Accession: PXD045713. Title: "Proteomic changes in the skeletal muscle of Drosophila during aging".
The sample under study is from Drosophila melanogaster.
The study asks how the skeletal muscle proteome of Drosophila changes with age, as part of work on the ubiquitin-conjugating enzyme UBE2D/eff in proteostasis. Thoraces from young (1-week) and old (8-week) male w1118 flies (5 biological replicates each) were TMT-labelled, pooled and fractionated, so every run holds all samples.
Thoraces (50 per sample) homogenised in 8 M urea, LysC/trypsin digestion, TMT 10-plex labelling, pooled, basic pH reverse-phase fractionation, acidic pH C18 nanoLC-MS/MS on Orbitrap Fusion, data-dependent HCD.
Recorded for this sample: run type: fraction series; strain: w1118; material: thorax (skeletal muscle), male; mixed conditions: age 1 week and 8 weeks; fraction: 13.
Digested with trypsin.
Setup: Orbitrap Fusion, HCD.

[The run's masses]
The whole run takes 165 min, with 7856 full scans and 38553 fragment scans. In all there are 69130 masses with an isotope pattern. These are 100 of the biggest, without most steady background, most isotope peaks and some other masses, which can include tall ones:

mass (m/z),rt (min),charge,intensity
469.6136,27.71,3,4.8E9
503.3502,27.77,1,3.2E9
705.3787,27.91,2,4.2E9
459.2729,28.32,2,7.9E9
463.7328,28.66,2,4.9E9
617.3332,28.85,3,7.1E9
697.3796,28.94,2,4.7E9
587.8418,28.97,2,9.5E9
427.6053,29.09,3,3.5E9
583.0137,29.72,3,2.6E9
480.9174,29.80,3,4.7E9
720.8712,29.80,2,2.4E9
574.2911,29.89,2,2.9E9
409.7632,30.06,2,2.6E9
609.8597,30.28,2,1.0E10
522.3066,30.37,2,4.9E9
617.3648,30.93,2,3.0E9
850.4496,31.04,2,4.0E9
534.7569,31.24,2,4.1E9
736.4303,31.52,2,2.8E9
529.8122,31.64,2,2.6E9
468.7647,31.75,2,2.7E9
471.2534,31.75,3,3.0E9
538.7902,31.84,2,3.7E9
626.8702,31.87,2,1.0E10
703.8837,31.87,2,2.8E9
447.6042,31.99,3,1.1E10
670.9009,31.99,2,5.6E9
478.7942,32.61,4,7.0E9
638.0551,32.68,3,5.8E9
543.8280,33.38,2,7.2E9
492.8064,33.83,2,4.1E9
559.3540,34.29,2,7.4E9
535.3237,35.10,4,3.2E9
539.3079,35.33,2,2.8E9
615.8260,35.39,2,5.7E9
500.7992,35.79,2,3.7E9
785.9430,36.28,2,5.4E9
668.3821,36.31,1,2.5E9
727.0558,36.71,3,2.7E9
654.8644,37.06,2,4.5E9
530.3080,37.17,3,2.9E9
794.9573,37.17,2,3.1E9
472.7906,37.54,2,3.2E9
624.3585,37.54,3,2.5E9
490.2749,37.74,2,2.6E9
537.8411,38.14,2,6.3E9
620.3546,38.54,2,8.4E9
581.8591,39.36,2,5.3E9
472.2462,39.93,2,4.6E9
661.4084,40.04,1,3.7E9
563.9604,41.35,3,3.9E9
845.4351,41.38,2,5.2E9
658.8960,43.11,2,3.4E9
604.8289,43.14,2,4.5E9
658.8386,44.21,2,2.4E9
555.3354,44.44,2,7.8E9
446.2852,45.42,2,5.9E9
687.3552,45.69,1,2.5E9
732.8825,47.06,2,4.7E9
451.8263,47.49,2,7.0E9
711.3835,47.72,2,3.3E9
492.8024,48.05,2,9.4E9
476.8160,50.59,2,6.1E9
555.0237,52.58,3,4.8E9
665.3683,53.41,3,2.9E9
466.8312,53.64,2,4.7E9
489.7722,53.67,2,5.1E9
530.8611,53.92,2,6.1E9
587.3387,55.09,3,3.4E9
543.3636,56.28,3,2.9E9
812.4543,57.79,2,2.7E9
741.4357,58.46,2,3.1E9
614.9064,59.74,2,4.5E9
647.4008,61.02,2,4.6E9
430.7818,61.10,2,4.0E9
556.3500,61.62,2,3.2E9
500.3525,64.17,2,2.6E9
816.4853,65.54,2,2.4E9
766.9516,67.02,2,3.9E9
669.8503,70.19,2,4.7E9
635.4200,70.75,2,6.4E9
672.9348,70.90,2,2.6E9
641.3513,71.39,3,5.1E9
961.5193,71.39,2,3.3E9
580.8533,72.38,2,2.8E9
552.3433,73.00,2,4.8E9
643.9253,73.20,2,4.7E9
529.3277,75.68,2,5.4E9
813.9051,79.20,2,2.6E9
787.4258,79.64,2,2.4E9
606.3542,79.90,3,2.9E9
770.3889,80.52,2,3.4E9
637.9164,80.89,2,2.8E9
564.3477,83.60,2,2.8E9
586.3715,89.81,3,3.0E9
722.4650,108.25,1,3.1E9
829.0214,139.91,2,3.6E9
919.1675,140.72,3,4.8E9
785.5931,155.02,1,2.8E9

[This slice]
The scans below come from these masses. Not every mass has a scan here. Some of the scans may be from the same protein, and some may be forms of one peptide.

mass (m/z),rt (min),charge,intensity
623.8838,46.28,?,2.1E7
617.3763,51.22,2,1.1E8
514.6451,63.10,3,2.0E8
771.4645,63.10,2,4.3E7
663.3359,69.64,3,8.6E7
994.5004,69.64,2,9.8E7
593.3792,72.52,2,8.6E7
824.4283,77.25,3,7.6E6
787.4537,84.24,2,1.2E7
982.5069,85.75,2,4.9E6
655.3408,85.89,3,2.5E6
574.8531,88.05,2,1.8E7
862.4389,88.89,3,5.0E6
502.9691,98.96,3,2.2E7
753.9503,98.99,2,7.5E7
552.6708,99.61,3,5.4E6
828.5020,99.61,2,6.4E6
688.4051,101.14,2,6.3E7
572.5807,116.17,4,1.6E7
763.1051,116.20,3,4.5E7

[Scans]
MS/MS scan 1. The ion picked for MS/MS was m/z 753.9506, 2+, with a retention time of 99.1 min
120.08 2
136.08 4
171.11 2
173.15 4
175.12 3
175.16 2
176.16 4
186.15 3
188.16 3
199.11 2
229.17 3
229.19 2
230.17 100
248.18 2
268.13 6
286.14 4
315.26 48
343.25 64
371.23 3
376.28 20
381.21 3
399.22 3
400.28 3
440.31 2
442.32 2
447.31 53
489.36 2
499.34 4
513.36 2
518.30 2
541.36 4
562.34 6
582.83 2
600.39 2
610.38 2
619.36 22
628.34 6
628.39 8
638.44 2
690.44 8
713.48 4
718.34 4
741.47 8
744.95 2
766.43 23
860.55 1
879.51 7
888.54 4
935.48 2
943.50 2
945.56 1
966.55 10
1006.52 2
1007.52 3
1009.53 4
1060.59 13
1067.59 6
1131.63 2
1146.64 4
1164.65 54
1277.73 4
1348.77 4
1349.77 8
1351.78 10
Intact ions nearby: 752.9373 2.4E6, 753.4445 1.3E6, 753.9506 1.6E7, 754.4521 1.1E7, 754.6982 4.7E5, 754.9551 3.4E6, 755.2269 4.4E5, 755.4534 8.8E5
Plausible peptides:
* [TMT6plex]-LPTSLFGDAK[TMT6plex] (confidence 99%)
Annotation: y1 at 376.28, y2 at 447.31, y3 at 562.34, y4 at 619.36, y5 at 766.43, y6 at 879.51, y7 at 966.55, y8 at 1067.59, y9 at 1164.65, y9^2+ at 582.83, b1 at 343.25, b2 at 440.31, b3 at 541.36, b4 at 628.39, b5 at 741.47, b6 at 888.54, b7 at 945.56, b8 at 1060.59, b9 at 1131.63, y9-18 at 1146.64, b4-18 at 610.38, a1 at 315.26, a3 at 513.36, a4 at 600.39, a5 at 713.48, a6 at 860.55, precursor-18^2+ at 744.95, internal-PT-28 at 171.11, internal-PT at 199.11, internal-PTS-18 at 268.13, internal-PTS at 286.14, internal-PTSL at 399.22, imm F at 120.08, whole tag at 230.17

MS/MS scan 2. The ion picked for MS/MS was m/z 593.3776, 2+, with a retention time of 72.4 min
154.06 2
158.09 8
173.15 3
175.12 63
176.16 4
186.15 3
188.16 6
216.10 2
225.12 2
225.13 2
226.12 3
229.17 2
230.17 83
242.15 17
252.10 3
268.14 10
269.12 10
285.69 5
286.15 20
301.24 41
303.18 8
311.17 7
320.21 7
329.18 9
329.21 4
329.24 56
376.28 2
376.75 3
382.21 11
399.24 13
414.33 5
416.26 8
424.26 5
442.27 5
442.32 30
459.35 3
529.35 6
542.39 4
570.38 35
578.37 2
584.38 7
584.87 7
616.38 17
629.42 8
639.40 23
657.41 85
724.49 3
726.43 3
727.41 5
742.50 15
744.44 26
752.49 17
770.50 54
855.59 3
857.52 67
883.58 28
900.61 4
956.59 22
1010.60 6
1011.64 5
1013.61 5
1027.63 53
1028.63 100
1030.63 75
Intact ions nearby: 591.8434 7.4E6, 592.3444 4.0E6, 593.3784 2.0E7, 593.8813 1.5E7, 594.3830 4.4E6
Plausible peptides:
* [TMT6plex]-VIQSILQR (confidence 99%)
Annotation: y1 at 175.12, y2 at 303.18, y3 at 416.26, y4 at 529.35, y5 at 616.38, y6 at 744.44, y7 at 857.52, b1 at 329.24, b2 at 442.32, b3 at 570.38, b4 at 657.41, b5 at 770.50, b6 at 883.58, b7 at 1011.64, y1-17 at 158.09, y2-17 at 286.15, y3-17 at 399.24, y6-18 at 726.43, y6-17 at 727.41, b4-18 at 639.40, b5-18 at 752.49, a1 at 301.24, a2 at 414.33, a3 at 542.39, a4 at 629.42, a5 at 742.50, a6 at 855.59, precursor-18^2+ at 584.38, precursor-17^2+ at 584.87, internal-QS at 216.10, internal-IQ at 242.15, internal-IQS-18 at 311.17, internal-IQS at 329.18, internal-IQSI at 442.27, whole tag at 230.17

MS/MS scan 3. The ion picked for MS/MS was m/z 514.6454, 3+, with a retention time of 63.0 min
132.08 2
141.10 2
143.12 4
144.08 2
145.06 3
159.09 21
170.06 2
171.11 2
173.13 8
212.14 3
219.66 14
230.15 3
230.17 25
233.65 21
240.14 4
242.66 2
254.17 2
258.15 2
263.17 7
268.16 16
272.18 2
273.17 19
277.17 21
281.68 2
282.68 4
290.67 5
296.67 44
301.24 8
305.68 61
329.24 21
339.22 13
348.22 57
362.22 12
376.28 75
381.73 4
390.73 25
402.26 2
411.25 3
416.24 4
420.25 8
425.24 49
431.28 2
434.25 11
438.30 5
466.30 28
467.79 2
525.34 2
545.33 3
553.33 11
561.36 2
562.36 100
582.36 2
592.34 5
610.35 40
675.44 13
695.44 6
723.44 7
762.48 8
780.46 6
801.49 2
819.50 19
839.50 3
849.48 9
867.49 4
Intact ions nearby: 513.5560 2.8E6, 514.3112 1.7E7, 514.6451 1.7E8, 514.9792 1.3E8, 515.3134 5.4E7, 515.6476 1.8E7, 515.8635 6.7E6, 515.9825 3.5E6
Plausible peptides:
* [TMT6plex]-VHSGIGSLWK[TMT6plex] (confidence 99%)
Annotation: y1 at 376.28, y2 at 562.36, y2^2+ at 281.68, y3 at 675.44, y4 at 762.48, y5 at 819.50, b1 at 329.24, b2 at 466.30, b2^2+ at 233.65, b3 at 553.33, b3^2+ at 277.17, b4 at 610.35, b4^2+ at 305.68, b5 at 723.44, b5^2+ at 362.22, b6 at 780.46, b6^2+ at 390.73, b7 at 867.49, b7^2+ at 434.25, y2-17 at 545.33, y2-17^2+ at 273.17, y5-18 at 801.49, b3-18^2+ at 268.16, b4-18 at 592.34, b4-18^2+ at 296.67, b6-18^2+ at 381.73, b7-18 at 849.48, b7-18^2+ at 425.24, a1 at 301.24, a2 at 438.30, a3 at 525.34, a4 at 582.36, a5 at 695.44, a7 at 839.50, internal-GI-28 at 143.12, internal-SG at 145.06, internal-GI at 171.11, internal-SGI-18 at 240.14, internal-SGI at 258.15, imm W at 159.09, whole tag at 230.17

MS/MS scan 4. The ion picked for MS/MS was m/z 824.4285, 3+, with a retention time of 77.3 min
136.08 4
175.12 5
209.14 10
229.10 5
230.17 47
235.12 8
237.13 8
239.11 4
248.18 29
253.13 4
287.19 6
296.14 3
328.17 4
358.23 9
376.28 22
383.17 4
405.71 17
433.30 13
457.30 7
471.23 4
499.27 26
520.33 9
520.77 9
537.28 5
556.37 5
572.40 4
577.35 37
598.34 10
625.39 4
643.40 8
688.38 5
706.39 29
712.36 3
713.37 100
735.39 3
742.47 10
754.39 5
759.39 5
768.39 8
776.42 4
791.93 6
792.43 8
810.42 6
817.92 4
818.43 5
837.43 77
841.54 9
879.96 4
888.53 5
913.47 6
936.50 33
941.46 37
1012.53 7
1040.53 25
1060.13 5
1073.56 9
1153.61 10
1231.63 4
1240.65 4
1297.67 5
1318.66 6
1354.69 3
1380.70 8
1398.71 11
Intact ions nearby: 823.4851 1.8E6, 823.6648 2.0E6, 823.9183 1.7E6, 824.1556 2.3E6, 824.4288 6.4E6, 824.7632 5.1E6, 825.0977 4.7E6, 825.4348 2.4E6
Plausible peptides:
* [TMT6plex]-GPDVDPMVLSGTHVMEGSGK[TMT6plex] (confidence 99%)
Annotation: y1 at 376.28, y2 at 433.30, y3 at 520.33, y4 at 577.35, y5 at 706.39, y6 at 837.43, y7 at 936.50, y8 at 1073.56, y8^2+ at 537.28, y10 at 1231.63, y11 at 1318.66, y15^2+ at 879.96, b1 at 287.19, b3 at 499.27, b4 at 598.34, b5 at 713.37, b6 at 810.42, b7 at 941.46, b8 at 1040.53, b9 at 1153.61, b10 at 1240.65, b11 at 1297.67, b12 at 1398.71, b13^2+ at 768.39, b14^2+ at 817.92, y5-18 at 688.38, b12-18 at 1380.70, b13-18^2+ at 759.39, a7 at 913.47, a8 at 1012.53, precursor-18^3+ at 818.43, internal-HV-28 at 209.14, internal-PM at 229.10, internal-HV at 237.13, internal-TH at 239.11, internal-GTH at 296.14, internal-PMV at 328.17, internal-SGTH at 383.17, whole tag at 230.17

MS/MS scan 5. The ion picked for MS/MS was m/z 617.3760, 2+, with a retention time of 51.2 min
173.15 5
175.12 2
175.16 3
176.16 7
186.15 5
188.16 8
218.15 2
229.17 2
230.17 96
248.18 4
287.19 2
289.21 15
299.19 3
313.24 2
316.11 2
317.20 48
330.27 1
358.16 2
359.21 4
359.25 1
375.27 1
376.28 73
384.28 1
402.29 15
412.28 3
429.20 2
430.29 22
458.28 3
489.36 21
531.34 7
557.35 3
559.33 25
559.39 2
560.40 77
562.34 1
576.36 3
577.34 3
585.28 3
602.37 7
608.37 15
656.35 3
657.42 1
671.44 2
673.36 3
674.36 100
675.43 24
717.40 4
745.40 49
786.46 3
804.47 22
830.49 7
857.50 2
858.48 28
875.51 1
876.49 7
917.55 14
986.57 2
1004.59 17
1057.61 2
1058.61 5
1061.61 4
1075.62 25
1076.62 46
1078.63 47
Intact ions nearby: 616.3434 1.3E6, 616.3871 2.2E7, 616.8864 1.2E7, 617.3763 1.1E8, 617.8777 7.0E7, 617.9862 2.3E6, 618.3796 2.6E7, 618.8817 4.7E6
Plausible peptides:
* [TMT6plex]-SIEDAIK[TMT6plex] (confidence 75%)
* [TMT6plex]-SLEDAIK[TMT6plex] (confidence 20%)
The I/L forms fit the peaks equally well.
Annotation (top candidate): y1 at 376.28, y2 at 489.36, y3 at 560.40, y4 at 675.43, y5 at 804.47, y6 at 917.55, b1 at 317.20, b2 at 430.29, b3 at 559.33, b4 at 674.36, b5 at 745.40, b6 at 858.48, y1-17 at 359.25, y4-18 at 657.42, y5-18 at 786.46, b2-18 at 412.28, b4-18 at 656.35, a1 at 289.21, a2 at 402.29, a3 at 531.34, a5 at 717.40, a6 at 830.49, precursor-18^2+ at 608.37, internal-EDA at 316.11, internal-IED at 358.16, internal-IEDA at 429.20, whole tag at 230.17

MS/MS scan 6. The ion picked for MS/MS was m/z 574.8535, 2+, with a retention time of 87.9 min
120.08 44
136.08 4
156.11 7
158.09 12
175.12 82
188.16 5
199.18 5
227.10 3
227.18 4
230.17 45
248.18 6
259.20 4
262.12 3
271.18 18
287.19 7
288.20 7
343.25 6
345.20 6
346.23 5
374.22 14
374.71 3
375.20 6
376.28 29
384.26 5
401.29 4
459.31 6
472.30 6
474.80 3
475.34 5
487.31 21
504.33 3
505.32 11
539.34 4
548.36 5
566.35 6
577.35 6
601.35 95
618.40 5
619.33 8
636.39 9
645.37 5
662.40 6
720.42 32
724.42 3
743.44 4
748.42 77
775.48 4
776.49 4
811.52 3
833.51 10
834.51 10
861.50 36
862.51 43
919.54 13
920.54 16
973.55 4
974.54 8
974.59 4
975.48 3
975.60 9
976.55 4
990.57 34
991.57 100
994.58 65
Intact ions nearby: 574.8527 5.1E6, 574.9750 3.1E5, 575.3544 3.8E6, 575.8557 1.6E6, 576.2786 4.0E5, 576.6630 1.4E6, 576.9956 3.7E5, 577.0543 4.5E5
Plausible peptides:
* [TMT6plex]-GSLNFLLR (confidence 99%)
Annotation: y1 at 175.12, y2 at 288.20, y3 at 401.29, y4 at 548.36, y5 at 662.40, y6 at 775.48, y7 at 862.51, b1 at 287.19, b2 at 374.22, b3 at 487.31, b4 at 601.35, b5 at 748.42, b6 at 861.50, b7 at 974.59, y1-17 at 158.09, y2-17 at 271.18, y3-17 at 384.26, y5-17 at 645.37, a1 at 259.20, a2 at 346.23, a3 at 459.31, a5 at 720.42, a6 at 833.51, internal-LL-28 at 199.18, internal-LL at 227.18, internal-NF at 262.12, internal-LNF at 375.20, imm F at 120.08, whole tag at 230.17, a6 isotope at 834.51

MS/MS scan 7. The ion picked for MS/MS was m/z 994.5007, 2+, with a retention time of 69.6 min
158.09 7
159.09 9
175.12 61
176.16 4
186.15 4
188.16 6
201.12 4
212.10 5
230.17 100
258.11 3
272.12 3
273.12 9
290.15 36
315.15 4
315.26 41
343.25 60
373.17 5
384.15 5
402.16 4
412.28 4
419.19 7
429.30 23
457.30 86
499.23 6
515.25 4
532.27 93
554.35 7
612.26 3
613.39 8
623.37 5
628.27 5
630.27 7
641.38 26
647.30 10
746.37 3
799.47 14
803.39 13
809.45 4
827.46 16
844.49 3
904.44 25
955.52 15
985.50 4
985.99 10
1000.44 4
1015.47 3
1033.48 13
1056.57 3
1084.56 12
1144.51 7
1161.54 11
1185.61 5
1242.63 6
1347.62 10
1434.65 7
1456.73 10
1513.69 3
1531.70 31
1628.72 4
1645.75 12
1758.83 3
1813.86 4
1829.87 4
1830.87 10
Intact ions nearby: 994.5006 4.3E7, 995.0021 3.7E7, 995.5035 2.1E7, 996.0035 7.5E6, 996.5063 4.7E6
Plausible peptides:
* [TMT6plex]-LNPSWQETGVDIEDR (confidence 99%)
Annotation: y1 at 175.12, y2 at 290.15, y3 at 419.19, y4 at 532.27, y5 at 647.30, y6 at 746.37, y7 at 803.39, y8 at 904.44, y9 at 1033.48, y10 at 1161.54, y11 at 1347.62, y12 at 1434.65, y13 at 1531.70, y14 at 1645.75, b1 at 343.25, b2 at 457.30, b3 at 554.35, b4 at 641.38, b5 at 827.46, b6 at 955.52, b7 at 1084.56, b8 at 1185.61, b9 at 1242.63, b11 at 1456.73, y1-17 at 158.09, y2-17 at 273.12, y3-17 at 402.16, y4-17 at 515.25, y5-17 at 630.27, y9-18 at 1015.47, y10-17 at 1144.51, y13-18 at 1513.69, y14-17 at 1628.72, b4-18 at 623.37, b5-18 at 809.45, a1 at 315.26, a2 at 429.30, a4 at 613.39, a5 at 799.47, a7 at 1056.57, precursor-18^2+ at 985.50, precursor-17^2+ at 985.99, internal-NP at 212.10, internal-QE at 258.11, internal-GVD at 272.12, internal-WQ at 315.15, internal-TGVD at 373.17, internal-PSWQ at 499.23, internal-PSWQE at 628.27, imm W at 159.09, whole tag at 230.17

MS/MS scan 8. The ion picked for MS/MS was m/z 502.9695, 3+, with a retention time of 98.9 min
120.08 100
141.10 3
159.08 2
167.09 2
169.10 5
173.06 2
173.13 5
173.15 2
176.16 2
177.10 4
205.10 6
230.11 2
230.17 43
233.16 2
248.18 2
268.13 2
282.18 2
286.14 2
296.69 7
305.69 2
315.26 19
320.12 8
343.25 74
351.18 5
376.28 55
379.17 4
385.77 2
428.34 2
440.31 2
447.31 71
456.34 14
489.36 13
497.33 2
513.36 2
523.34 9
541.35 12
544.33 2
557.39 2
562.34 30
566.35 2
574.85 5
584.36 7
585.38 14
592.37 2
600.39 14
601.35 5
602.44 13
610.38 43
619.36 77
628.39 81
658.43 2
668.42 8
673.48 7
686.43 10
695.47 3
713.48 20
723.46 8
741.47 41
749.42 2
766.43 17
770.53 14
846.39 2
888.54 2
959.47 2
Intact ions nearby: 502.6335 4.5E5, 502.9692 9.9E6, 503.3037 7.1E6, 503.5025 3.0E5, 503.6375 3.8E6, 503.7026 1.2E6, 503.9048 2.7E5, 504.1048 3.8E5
The same neutral mass as scan 1, in a different charge state and at about the same time. Recurring here: scan 1's b4, b5, b6, y1, y2, y3, y4 and y5.
Plausible peptides:
* [TMT6plex]-LPTSLFGDAK[TMT6plex] (confidence 99%)
Annotation: y1 at 376.28, y2 at 447.31, y3 at 562.34, y4 at 619.36, y5 at 766.43, b1 at 343.25, b2 at 440.31, b3 at 541.35, b4 at 628.39, b5 at 741.47, b6 at 888.54, y3-18 at 544.33, y4-18 at 601.35, b3-18 at 523.34, b4-18 at 610.38, b5-18 at 723.46, a1 at 315.26, a3 at 513.36, a4 at 600.39, a5 at 713.48, internal-GD at 173.06, internal-FG-28 at 177.10, internal-FG at 205.10, internal-PTS-18 at 268.13, internal-PTS at 286.14, internal-FGD at 320.12, imm F at 120.08, whole tag at 230.17

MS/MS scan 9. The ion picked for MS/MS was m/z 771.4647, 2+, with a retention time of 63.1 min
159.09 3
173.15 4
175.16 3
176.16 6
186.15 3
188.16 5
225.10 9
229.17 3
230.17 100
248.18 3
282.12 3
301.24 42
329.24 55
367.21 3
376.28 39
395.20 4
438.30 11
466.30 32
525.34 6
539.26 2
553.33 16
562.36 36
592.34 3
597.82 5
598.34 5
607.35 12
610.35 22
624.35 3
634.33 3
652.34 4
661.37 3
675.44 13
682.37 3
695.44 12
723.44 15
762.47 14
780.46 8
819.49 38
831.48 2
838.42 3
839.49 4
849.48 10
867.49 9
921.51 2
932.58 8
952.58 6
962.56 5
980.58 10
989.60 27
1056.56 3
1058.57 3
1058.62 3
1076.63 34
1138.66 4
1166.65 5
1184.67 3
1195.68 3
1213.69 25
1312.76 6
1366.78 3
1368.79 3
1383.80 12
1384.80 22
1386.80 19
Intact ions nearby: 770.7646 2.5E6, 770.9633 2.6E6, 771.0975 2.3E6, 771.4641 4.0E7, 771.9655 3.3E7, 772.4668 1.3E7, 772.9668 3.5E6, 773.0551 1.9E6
Same neutral mass as scan 3, in a different charge state and at about the same time. Recurring here: scan 3's b5, b6, b7, y1, y2, y3, y4 and y5.
Plausible peptides:
* [TMT6plex]-VHSGIGSLWK[TMT6plex] (confidence 99%)
Annotation: y1 at 376.28, y2 at 562.36, y3 at 675.44, y4 at 762.47, y5 at 819.49, y6 at 932.58, y7 at 989.60, y8 at 1076.63, y9 at 1213.69, y9^2+ at 607.35, b1 at 329.24, b2 at 466.30, b3 at 553.33, b4 at 610.35, b5 at 723.44, b6 at 780.46, b7 at 867.49, b8 at 980.58, b9 at 1166.65, y8-18 at 1058.62, y9-18 at 1195.68, y9-18^2+ at 598.34, b4-18 at 592.34, b7-18 at 849.48, b8-18 at 962.56, a1 at 301.24, a2 at 438.30, a3 at 525.34, a5 at 695.44, a7 at 839.49, a8 at 952.58, a9 at 1138.66, internal-HS at 225.10, internal-HSG at 282.12, internal-HSGI at 395.20, imm W at 159.09, whole tag at 230.17

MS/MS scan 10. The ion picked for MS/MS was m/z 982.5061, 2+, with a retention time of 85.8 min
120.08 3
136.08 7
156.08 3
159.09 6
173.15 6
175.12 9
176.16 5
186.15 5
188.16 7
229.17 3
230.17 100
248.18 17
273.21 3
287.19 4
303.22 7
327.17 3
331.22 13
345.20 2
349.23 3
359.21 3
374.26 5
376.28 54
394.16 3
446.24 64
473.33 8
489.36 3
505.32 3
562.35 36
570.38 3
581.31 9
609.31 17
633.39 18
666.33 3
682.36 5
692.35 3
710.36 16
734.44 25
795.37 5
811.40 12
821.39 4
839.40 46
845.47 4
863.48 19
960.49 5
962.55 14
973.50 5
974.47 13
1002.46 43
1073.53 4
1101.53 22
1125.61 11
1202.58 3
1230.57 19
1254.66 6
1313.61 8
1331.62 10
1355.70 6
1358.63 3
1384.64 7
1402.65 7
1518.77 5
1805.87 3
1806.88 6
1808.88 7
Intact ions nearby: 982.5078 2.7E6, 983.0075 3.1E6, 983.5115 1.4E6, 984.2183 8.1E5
Plausible peptides:
* [TMT6plex]-TDYTEYVETAWK[TMT6plex] (confidence 99%)
Annotation: y1 at 376.28, y2 at 562.35, y3 at 633.39, y4 at 734.44, y5 at 863.48, y6 at 962.55, y7 at 1125.61, y8 at 1254.66, y9 at 1355.70, y10 at 1518.77, b1 at 331.22, b2 at 446.24, b3 at 609.31, b4 at 710.36, b5 at 839.40, b6 at 1002.46, b7 at 1101.53, b8 at 1230.57, b9 at 1331.62, b10 at 1402.65, y5-18 at 845.47, b4-18 at 692.35, b5-18 at 821.39, b9-18 at 1313.61, b10-18 at 1384.64, a1 at 303.22, a3 at 581.31, a4 at 682.36, a5 at 811.40, a6 at 974.47, a7 at 1073.53, a8 at 1202.58, precursor-18^2+ at 973.50, internal-YTE at 394.16, imm Y at 136.08, imm W at 159.09, whole tag at 230.17

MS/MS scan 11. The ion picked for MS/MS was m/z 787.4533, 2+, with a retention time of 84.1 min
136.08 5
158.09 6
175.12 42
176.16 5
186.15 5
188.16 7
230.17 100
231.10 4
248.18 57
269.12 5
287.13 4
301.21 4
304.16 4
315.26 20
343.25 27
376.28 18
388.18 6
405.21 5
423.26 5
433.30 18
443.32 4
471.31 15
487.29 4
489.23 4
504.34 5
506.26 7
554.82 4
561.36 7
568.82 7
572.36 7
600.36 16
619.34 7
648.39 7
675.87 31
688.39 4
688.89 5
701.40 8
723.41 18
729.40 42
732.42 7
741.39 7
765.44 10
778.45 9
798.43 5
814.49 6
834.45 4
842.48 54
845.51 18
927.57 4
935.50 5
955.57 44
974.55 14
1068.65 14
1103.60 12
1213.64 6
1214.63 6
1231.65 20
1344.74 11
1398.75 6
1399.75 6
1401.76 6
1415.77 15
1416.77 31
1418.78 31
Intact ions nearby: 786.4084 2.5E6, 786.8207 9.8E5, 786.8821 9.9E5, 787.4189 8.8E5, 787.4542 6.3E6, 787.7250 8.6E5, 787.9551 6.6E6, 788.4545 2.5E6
Plausible peptides:
* [TMT6plex]-LQEELLLTTER (confidence 99%)
Annotation: y1 at 175.12, y2 at 304.16, y3 at 405.21, y4 at 506.26, y5 at 619.34, y6 at 732.42, y7 at 845.51, y7^2+ at 423.26, y8 at 974.55, y9 at 1103.60, y10 at 1231.65, b1 at 343.25, b2 at 471.31, b3 at 600.36, b4 at 729.40, b5 at 842.48, b6 at 955.57, b7 at 1068.65, y1-17 at 158.09, y2-17 at 287.13, y3-17 at 388.18, y4-17 at 489.23, y10-18 at 1213.64, y10-17 at 1214.63, a1 at 315.26, a2 at 443.32, a3 at 572.36, a4 at 701.40, a5 at 814.49, a6 at 927.57, precursor-18^2+ at 778.45, internal-TE at 231.10, whole tag at 230.17

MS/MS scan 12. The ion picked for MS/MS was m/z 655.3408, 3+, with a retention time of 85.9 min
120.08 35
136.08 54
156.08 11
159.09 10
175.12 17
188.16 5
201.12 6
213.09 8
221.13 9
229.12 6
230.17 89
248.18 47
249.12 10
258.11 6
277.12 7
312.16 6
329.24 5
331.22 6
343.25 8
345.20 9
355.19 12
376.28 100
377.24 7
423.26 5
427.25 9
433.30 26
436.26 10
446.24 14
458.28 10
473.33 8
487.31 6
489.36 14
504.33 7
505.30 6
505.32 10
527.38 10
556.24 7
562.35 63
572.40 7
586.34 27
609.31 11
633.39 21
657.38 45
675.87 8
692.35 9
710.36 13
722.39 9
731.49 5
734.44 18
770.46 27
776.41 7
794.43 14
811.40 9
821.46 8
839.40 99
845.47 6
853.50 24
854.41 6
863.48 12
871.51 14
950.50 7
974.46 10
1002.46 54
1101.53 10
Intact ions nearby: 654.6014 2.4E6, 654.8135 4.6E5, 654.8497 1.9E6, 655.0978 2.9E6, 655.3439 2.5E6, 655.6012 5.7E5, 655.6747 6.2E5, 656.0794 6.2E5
Same neutral mass as scan 10, in a different charge state and at about the same time. Shared peaks include scan 10's b5, b6, b7, y1, y2, y3, y4 and y5.
Plausible peptides:
* [TMT6plex]-TDYTEYVETAWK[TMT6plex] (confidence 99%)
Annotation: y1 at 376.28, y2 at 562.35, y3 at 633.39, y4 at 734.44, y5 at 863.48, b1 at 331.22, b2 at 446.24, b3 at 609.31, b4 at 710.36, b5 at 839.40, b6 at 1002.46, b7 at 1101.53, y5-18 at 845.47, b4-18 at 692.35, a5 at 811.40, a6 at 974.46, internal-VE-28 at 201.12, internal-VE at 229.12, imm Y at 136.08, imm W at 159.09, whole tag at 230.17

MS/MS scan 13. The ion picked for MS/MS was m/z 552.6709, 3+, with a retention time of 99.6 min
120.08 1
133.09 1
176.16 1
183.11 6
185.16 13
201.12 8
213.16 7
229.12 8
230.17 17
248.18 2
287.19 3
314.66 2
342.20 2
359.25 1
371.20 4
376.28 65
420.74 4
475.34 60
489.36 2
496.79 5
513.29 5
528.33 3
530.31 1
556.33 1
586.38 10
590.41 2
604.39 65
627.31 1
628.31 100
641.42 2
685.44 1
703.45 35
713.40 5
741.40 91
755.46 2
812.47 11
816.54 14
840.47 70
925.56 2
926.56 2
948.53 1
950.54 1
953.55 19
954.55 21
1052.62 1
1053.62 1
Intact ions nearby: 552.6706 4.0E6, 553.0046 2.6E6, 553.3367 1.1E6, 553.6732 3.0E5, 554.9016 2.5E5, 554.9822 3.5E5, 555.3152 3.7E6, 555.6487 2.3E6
Plausible peptides:
* [TMT6plex]-GPEDLVLVEVK[TMT6plex] (confidence 99%)
Annotation: y1 at 376.28, y2 at 475.34, y3 at 604.39, y4 at 703.45, y5 at 816.54, b1 at 287.19, b3 at 513.29, b4 at 628.31, b5 at 741.40, b6 at 840.47, b7 at 953.55, b8 at 1052.62, y1-17 at 359.25, y3-18 at 586.38, y4-18 at 685.44, a5 at 713.40, a6 at 812.47, a7 at 925.56, internal-LV-28 at 185.16, internal-DL-28 at 201.12, internal-LV at 213.16, internal-DL at 229.12, internal-LVE at 342.20, whole tag at 230.17, a7 isotope at 926.56, b7 isotope at 954.55, b8 isotope at 1053.62

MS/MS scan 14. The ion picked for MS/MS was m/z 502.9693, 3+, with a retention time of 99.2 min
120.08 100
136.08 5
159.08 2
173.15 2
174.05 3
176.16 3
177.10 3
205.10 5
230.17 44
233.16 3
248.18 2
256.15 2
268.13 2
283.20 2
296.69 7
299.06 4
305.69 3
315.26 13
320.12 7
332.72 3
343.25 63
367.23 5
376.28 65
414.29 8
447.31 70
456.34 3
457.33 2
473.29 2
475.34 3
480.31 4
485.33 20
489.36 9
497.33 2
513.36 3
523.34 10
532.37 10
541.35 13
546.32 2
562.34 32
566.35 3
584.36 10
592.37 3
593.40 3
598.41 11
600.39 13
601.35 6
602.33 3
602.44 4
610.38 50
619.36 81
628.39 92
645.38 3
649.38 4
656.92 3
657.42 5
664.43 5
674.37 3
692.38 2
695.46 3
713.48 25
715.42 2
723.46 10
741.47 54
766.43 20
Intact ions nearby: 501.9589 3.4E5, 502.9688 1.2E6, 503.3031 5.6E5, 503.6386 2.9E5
The same neutral mass as scan 1, at another charge and at about the same time. The peaks in common include scan 1's b3, b4, b5, y1, y2, y3, y4 and y5.
Plausible peptides:
* [TMT6plex]-LPTSLFGDAK[TMT6plex] (confidence 99%)
Annotation: y1 at 376.28, y2 at 447.31, y3 at 562.34, y4 at 619.36, y5 at 766.43, b1 at 343.25, b3 at 541.35, b4 at 628.39, b5 at 741.47, y4-18 at 601.35, y4-17 at 602.33, b3-18 at 523.34, b4-18 at 610.38, b5-18 at 723.46, a1 at 315.26, a3 at 513.36, a4 at 600.39, a5 at 713.48, internal-FG-28 at 177.10, internal-FG at 205.10, internal-FGD at 320.12, imm F at 120.08, whole tag at 230.17

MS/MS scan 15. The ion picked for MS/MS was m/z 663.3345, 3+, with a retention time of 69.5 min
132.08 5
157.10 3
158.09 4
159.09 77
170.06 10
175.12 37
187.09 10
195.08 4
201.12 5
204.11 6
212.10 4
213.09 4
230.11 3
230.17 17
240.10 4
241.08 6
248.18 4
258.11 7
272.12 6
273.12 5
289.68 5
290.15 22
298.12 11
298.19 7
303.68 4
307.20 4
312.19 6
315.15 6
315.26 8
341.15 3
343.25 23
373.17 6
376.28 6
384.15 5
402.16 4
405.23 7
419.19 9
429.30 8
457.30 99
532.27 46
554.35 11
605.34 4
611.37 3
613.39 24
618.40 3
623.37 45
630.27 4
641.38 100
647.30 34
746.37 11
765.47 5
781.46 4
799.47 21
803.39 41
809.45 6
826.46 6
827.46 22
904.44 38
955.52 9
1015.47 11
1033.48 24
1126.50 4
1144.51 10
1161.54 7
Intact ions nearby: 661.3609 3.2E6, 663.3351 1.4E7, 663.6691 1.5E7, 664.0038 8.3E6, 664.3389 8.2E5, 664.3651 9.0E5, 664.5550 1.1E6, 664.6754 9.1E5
Same neutral mass as scan 7, in a different charge state and at about the same time. The peaks in common include that scan's y3, y4, y5, y6, y7, y8, y9 and y10.
Plausible peptides:
* [TMT6plex]-LNPSWQETGVDIEDR (confidence 99%)
Annotation: y1 at 175.12, y2 at 290.15, y3 at 419.19, y4 at 532.27, y5 at 647.30, y6 at 746.37, y7 at 803.39, y8 at 904.44, y9 at 1033.48, y10 at 1161.54, b1 at 343.25, b2 at 457.30, b3 at 554.35, b4 at 641.38, b5 at 827.46, b6 at 955.52, y1-17 at 158.09, y2-17 at 273.12, y3-17 at 402.16, y5-17 at 630.27, y5-18^2+ at 315.15, y9-18 at 1015.47, y10-17 at 1144.51, b4-18 at 623.37, b5-18 at 809.45, a1 at 315.26, a2 at 429.30, a4 at 613.39, a5 at 799.47, internal-GV at 157.10, internal-NP at 212.10, internal-QE-28 at 230.11, internal-QE-18 at 240.10, internal-QE at 258.11, internal-GVD at 272.12, internal-TGVD at 373.17, imm W at 159.09, whole tag at 230.17

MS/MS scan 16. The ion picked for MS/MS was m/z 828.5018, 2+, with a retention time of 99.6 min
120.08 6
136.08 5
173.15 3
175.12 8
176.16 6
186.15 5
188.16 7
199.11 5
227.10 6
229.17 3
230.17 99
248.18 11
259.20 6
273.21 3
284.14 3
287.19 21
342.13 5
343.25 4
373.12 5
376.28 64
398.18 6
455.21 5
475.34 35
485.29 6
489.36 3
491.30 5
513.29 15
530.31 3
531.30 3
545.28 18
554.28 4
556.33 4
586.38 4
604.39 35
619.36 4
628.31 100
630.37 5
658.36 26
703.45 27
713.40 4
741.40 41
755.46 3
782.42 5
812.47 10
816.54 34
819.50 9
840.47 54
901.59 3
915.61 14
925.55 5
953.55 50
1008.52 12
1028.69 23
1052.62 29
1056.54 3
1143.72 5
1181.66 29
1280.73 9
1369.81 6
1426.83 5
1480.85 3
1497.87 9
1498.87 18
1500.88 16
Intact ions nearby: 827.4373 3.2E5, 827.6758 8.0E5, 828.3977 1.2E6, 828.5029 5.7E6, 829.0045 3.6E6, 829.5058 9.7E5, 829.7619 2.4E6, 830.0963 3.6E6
The same neutral mass as scan 13, in a different charge state and at about the same time. Shared peaks include that scan's b6, b7, b8, y1, y2, y3, y4 and y5.
Plausible peptides:
* [TMT6plex]-GPEDLVLVEVK[TMT6plex] (confidence 99%)
Annotation: y1 at 376.28, y2 at 475.34, y3 at 604.39, y4 at 703.45, y5 at 816.54, y6 at 915.61, y7 at 1028.69, y8 at 1143.72, y10 at 1369.81, b1 at 287.19, b3 at 513.29, b4 at 628.31, b5 at 741.40, b6 at 840.47, b7 at 953.55, b8 at 1052.62, b9 at 1181.66, b10 at 1280.73, y3-18 at 586.38, a1 at 259.20, a3 at 485.29, a5 at 713.40, a6 at 812.47, a7 at 925.55, precursor-18^2+ at 819.50, internal-PE-28 at 199.11, internal-PE at 227.10, internal-PED at 342.13, internal-PEDL at 455.21, internal-PEDLV at 554.28, whole tag at 230.17

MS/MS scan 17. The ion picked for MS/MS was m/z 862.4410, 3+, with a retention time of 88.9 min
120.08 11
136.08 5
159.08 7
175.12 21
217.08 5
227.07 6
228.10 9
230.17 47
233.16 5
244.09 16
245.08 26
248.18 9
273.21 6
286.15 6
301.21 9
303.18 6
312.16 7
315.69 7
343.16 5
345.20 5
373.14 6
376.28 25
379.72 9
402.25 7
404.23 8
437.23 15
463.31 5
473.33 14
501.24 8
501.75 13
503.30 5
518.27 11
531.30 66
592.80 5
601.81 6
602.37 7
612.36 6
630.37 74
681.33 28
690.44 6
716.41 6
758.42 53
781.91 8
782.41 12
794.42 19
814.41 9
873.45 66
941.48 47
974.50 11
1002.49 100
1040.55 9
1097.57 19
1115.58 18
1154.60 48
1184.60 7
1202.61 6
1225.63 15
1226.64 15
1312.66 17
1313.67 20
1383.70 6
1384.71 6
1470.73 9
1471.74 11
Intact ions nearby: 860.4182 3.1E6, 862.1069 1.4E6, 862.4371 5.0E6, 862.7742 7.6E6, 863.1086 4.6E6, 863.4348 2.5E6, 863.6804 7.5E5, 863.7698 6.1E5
Plausible peptides:
* [TMT6plex]-ATEVQDEISASAGGVFIYNTQR (confidence 99%)
Annotation: y1 at 175.12, y2 at 303.18, y3 at 404.23, y4 at 518.27, y5 at 681.33, y6 at 794.42, y7 at 941.48, y8 at 1040.55, y9 at 1097.57, y10 at 1154.60, y11 at 1225.63, y12 at 1312.66, y13 at 1383.70, y14 at 1470.73, b1 at 301.21, b2 at 402.25, b3 at 531.30, b4 at 630.37, b5 at 758.42, b6 at 873.45, b7 at 1002.49, b8 at 1115.58, b9 at 1202.61, y2-17 at 286.15, y4-17 at 501.24, b4-18 at 612.36, b9-18 at 1184.60, a1 at 273.21, a3 at 503.30, a4 at 602.37, a7 at 974.50, internal-SA at 159.08, internal-DE-28 at 217.08, internal-DE-18 at 227.07, internal-QD at 244.09, internal-DE at 245.08, internal-VQD at 343.16, internal-QDE at 373.14, imm F at 120.08, imm Y at 136.08, whole tag at 230.17, y11 isotope at 1226.64, y12 isotope at 1313.67, y13 isotope at 1384.71, y14 isotope at 1471.74

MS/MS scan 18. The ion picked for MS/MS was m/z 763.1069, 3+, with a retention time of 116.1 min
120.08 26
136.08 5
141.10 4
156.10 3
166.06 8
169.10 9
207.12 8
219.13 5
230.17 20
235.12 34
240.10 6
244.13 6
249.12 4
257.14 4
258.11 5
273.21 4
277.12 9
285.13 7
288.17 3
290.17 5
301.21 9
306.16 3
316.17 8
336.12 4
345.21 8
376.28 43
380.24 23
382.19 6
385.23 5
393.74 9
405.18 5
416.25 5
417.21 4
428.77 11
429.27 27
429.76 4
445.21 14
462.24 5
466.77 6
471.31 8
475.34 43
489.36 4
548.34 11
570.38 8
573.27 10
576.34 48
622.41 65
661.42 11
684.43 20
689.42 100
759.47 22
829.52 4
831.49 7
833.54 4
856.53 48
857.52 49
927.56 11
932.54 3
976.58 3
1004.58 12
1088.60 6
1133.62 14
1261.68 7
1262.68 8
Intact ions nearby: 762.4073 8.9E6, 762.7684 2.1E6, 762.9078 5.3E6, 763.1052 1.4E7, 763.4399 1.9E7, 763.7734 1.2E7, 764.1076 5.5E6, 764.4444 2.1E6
Plausible peptides:
* [TMT6plex]-AQFLPAFEQVAPHFVK[TMT6plex] (confidence 99%)
Annotation: y1 at 376.28, y2 at 475.34, y3 at 622.41, y4 at 759.47, y4^2+ at 380.24, y5 at 856.53, y5^2+ at 428.77, y6 at 927.56, b1 at 301.21, b2 at 429.27, b3 at 576.34, b4 at 689.42, b6 at 857.52, b7 at 1004.58, b8 at 1133.62, b9 at 1261.68, a1 at 273.21, a3 at 548.34, a4 at 661.42, a6 at 829.52, a7 at 976.58, internal-PA-28 at 141.10, internal-PA at 169.10, internal-PH-28 at 207.12, internal-PH at 235.12, internal-EQ-18 at 240.10, internal-FE-28 at 249.12, internal-HF-28 at 257.14, internal-EQ at 258.11, internal-FE at 277.12, internal-HF at 285.13, internal-APH at 306.16, internal-PAF at 316.17, internal-PHF at 382.19, internal-FEQ at 405.18, internal-PAFE at 445.21, internal-PAFEQ at 573.27, imm F at 120.08, whole tag at 230.17, b9 isotope at 1262.68

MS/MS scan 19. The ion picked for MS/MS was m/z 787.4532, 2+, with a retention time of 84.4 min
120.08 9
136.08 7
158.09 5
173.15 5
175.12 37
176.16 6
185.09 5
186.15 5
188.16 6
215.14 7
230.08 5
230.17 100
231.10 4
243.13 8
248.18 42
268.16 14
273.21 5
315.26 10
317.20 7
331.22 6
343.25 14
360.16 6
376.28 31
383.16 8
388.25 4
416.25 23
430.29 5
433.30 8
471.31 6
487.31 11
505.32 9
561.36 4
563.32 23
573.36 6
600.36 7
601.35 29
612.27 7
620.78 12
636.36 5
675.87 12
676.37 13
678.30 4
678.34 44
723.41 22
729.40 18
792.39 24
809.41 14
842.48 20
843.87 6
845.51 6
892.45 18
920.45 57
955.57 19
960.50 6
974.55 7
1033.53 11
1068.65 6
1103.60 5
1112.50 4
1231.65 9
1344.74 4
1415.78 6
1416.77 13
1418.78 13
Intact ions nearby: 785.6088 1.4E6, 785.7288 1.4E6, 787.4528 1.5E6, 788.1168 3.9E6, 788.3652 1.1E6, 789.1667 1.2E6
The same precursor as scan 11 and at about the same time. Shared peaks include scan 11's b5, b6, b7, y1, y7, y8, y9 and y10.
Plausible peptides:
* [TMT6plex]-LQEELLLTTER (confidence 99%)
Annotation: y1 at 175.12, y7 at 845.51, y8 at 974.55, y9 at 1103.60, y10 at 1231.65, b1 at 343.25, b2 at 471.31, b3 at 600.36, b4 at 729.40, b5 at 842.48, b6 at 955.57, b7 at 1068.65, y1-17 at 158.09, a1 at 315.26, whole tag at 230.17

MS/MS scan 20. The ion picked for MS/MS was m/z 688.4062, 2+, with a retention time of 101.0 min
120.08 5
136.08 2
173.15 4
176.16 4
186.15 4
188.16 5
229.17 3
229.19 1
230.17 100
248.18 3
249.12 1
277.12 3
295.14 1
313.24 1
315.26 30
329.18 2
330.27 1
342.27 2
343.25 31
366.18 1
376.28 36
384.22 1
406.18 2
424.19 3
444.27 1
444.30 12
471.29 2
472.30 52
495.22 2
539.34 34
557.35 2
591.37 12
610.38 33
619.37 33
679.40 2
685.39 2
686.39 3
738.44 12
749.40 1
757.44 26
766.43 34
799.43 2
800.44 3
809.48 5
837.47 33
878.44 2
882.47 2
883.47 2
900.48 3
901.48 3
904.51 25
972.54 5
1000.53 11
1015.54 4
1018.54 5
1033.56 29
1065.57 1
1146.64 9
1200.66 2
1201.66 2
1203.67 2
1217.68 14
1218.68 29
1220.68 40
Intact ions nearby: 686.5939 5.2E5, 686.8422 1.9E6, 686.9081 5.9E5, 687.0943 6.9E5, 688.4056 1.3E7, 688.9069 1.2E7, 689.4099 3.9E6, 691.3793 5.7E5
Plausible peptides:
* [TMT6plex]-IEFFAYK[TMT6plex] (confidence 99%)
Annotation: y1 at 376.28, y2 at 539.34, y3 at 610.38, y4 at 757.44, y5 at 904.51, y6 at 1033.56, b1 at 343.25, b2 at 472.30, b3 at 619.37, b4 at 766.43, b5 at 837.47, b6 at 1000.53, y6-18 at 1015.54, a1 at 315.26, a2 at 444.30, a3 at 591.37, a4 at 738.44, a5 at 809.48, a6 at 972.54, precursor-18^2+ at 679.40, internal-EF-28 at 249.12, internal-EF at 277.12, internal-FF at 295.14, internal-FFA at 366.18, internal-EFF-18 at 406.18, internal-EFF at 424.19, internal-EFFA at 495.22, imm F at 120.08, imm Y at 136.08, whole tag at 230.17

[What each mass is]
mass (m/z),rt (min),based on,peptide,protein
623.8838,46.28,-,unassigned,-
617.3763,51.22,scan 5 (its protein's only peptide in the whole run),[TMT6plex]-SIEDAIK[TMT6plex] (I or L uncertain),bgm (rests on one peptide)
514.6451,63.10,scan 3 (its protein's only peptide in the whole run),[TMT6plex]-VHSGIGSLWK[TMT6plex],Idgf6 (rests on one peptide)
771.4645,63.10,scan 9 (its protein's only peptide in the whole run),[TMT6plex]-VHSGIGSLWK[TMT6plex],Idgf6 (rests on one peptide)
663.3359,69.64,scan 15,[TMT6plex]-LNPSWQETGVDIEDR,LD44814p (Q8MQQ5)
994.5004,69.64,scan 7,[TMT6plex]-LNPSWQETGVDIEDR,LD44814p (Q8MQQ5)
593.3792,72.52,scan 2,[TMT6plex]-VIQSILQR,LD44814p (Q8MQQ5)
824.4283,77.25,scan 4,[TMT6plex]-GPDVDPMVLSGTHVMEGSGK[TMT6plex],PMCA
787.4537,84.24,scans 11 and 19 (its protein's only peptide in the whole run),[TMT6plex]-LQEELLLTTER,FI06802p (B8A3W8) (rests on one peptide)
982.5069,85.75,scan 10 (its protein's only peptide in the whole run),[TMT6plex]-TDYTEYVETAWK[TMT6plex],GH12037p (Q9W009) (rests on one peptide)
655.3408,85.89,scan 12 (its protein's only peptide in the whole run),[TMT6plex]-TDYTEYVETAWK[TMT6plex],GH12037p (Q9W009) (rests on one peptide)
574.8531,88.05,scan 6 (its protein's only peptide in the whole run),[TMT6plex]-GSLNFLLR,IP11341p (Q9VB17) (rests on one peptide)
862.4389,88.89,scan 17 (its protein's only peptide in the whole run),[TMT6plex]-ATEVQDEISASAGGVFIYNTQR,Carboxypeptidase (Q8IP31) (rests on one peptide)
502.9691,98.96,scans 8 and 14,[TMT6plex]-LPTSLFGDAK[TMT6plex],Adipose-secreted signaling protein (Q9VSK4)
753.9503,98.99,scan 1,[TMT6plex]-LPTSLFGDAK[TMT6plex],Adipose-secreted signaling protein (Q9VSK4)
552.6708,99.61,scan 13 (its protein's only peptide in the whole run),[TMT6plex]-GPEDLVLVEVK[TMT6plex],Epac (rests on one peptide)
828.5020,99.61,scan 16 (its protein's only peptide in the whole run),[TMT6plex]-GPEDLVLVEVK[TMT6plex],Epac (rests on one peptide)
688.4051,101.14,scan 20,[TMT6plex]-IEFFAYK[TMT6plex],Adipose-secreted signaling protein (Q9VSK4)
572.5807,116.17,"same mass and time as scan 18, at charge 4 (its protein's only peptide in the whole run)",[TMT6plex]-AQFLPAFEQVAPHFVK[TMT6plex],Karybeta3 (rests on one peptide)
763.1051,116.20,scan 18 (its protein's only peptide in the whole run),[TMT6plex]-AQFLPAFEQVAPHFVK[TMT6plex],Karybeta3 (rests on one peptide)

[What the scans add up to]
- Scans 1, 8, 14 and 20: 2 peptides of Adipose-secreted signaling protein (Dmel\CG6983, Q9VSK4). These scans cover residues 61-70 and 108-114 of its 180 residues.
- Scans 2, 7 and 15: 2 peptides of LD44814p (CG11980, Q8MQQ5). These scans cover residues 129-136 and 192-206 of its 360 residues.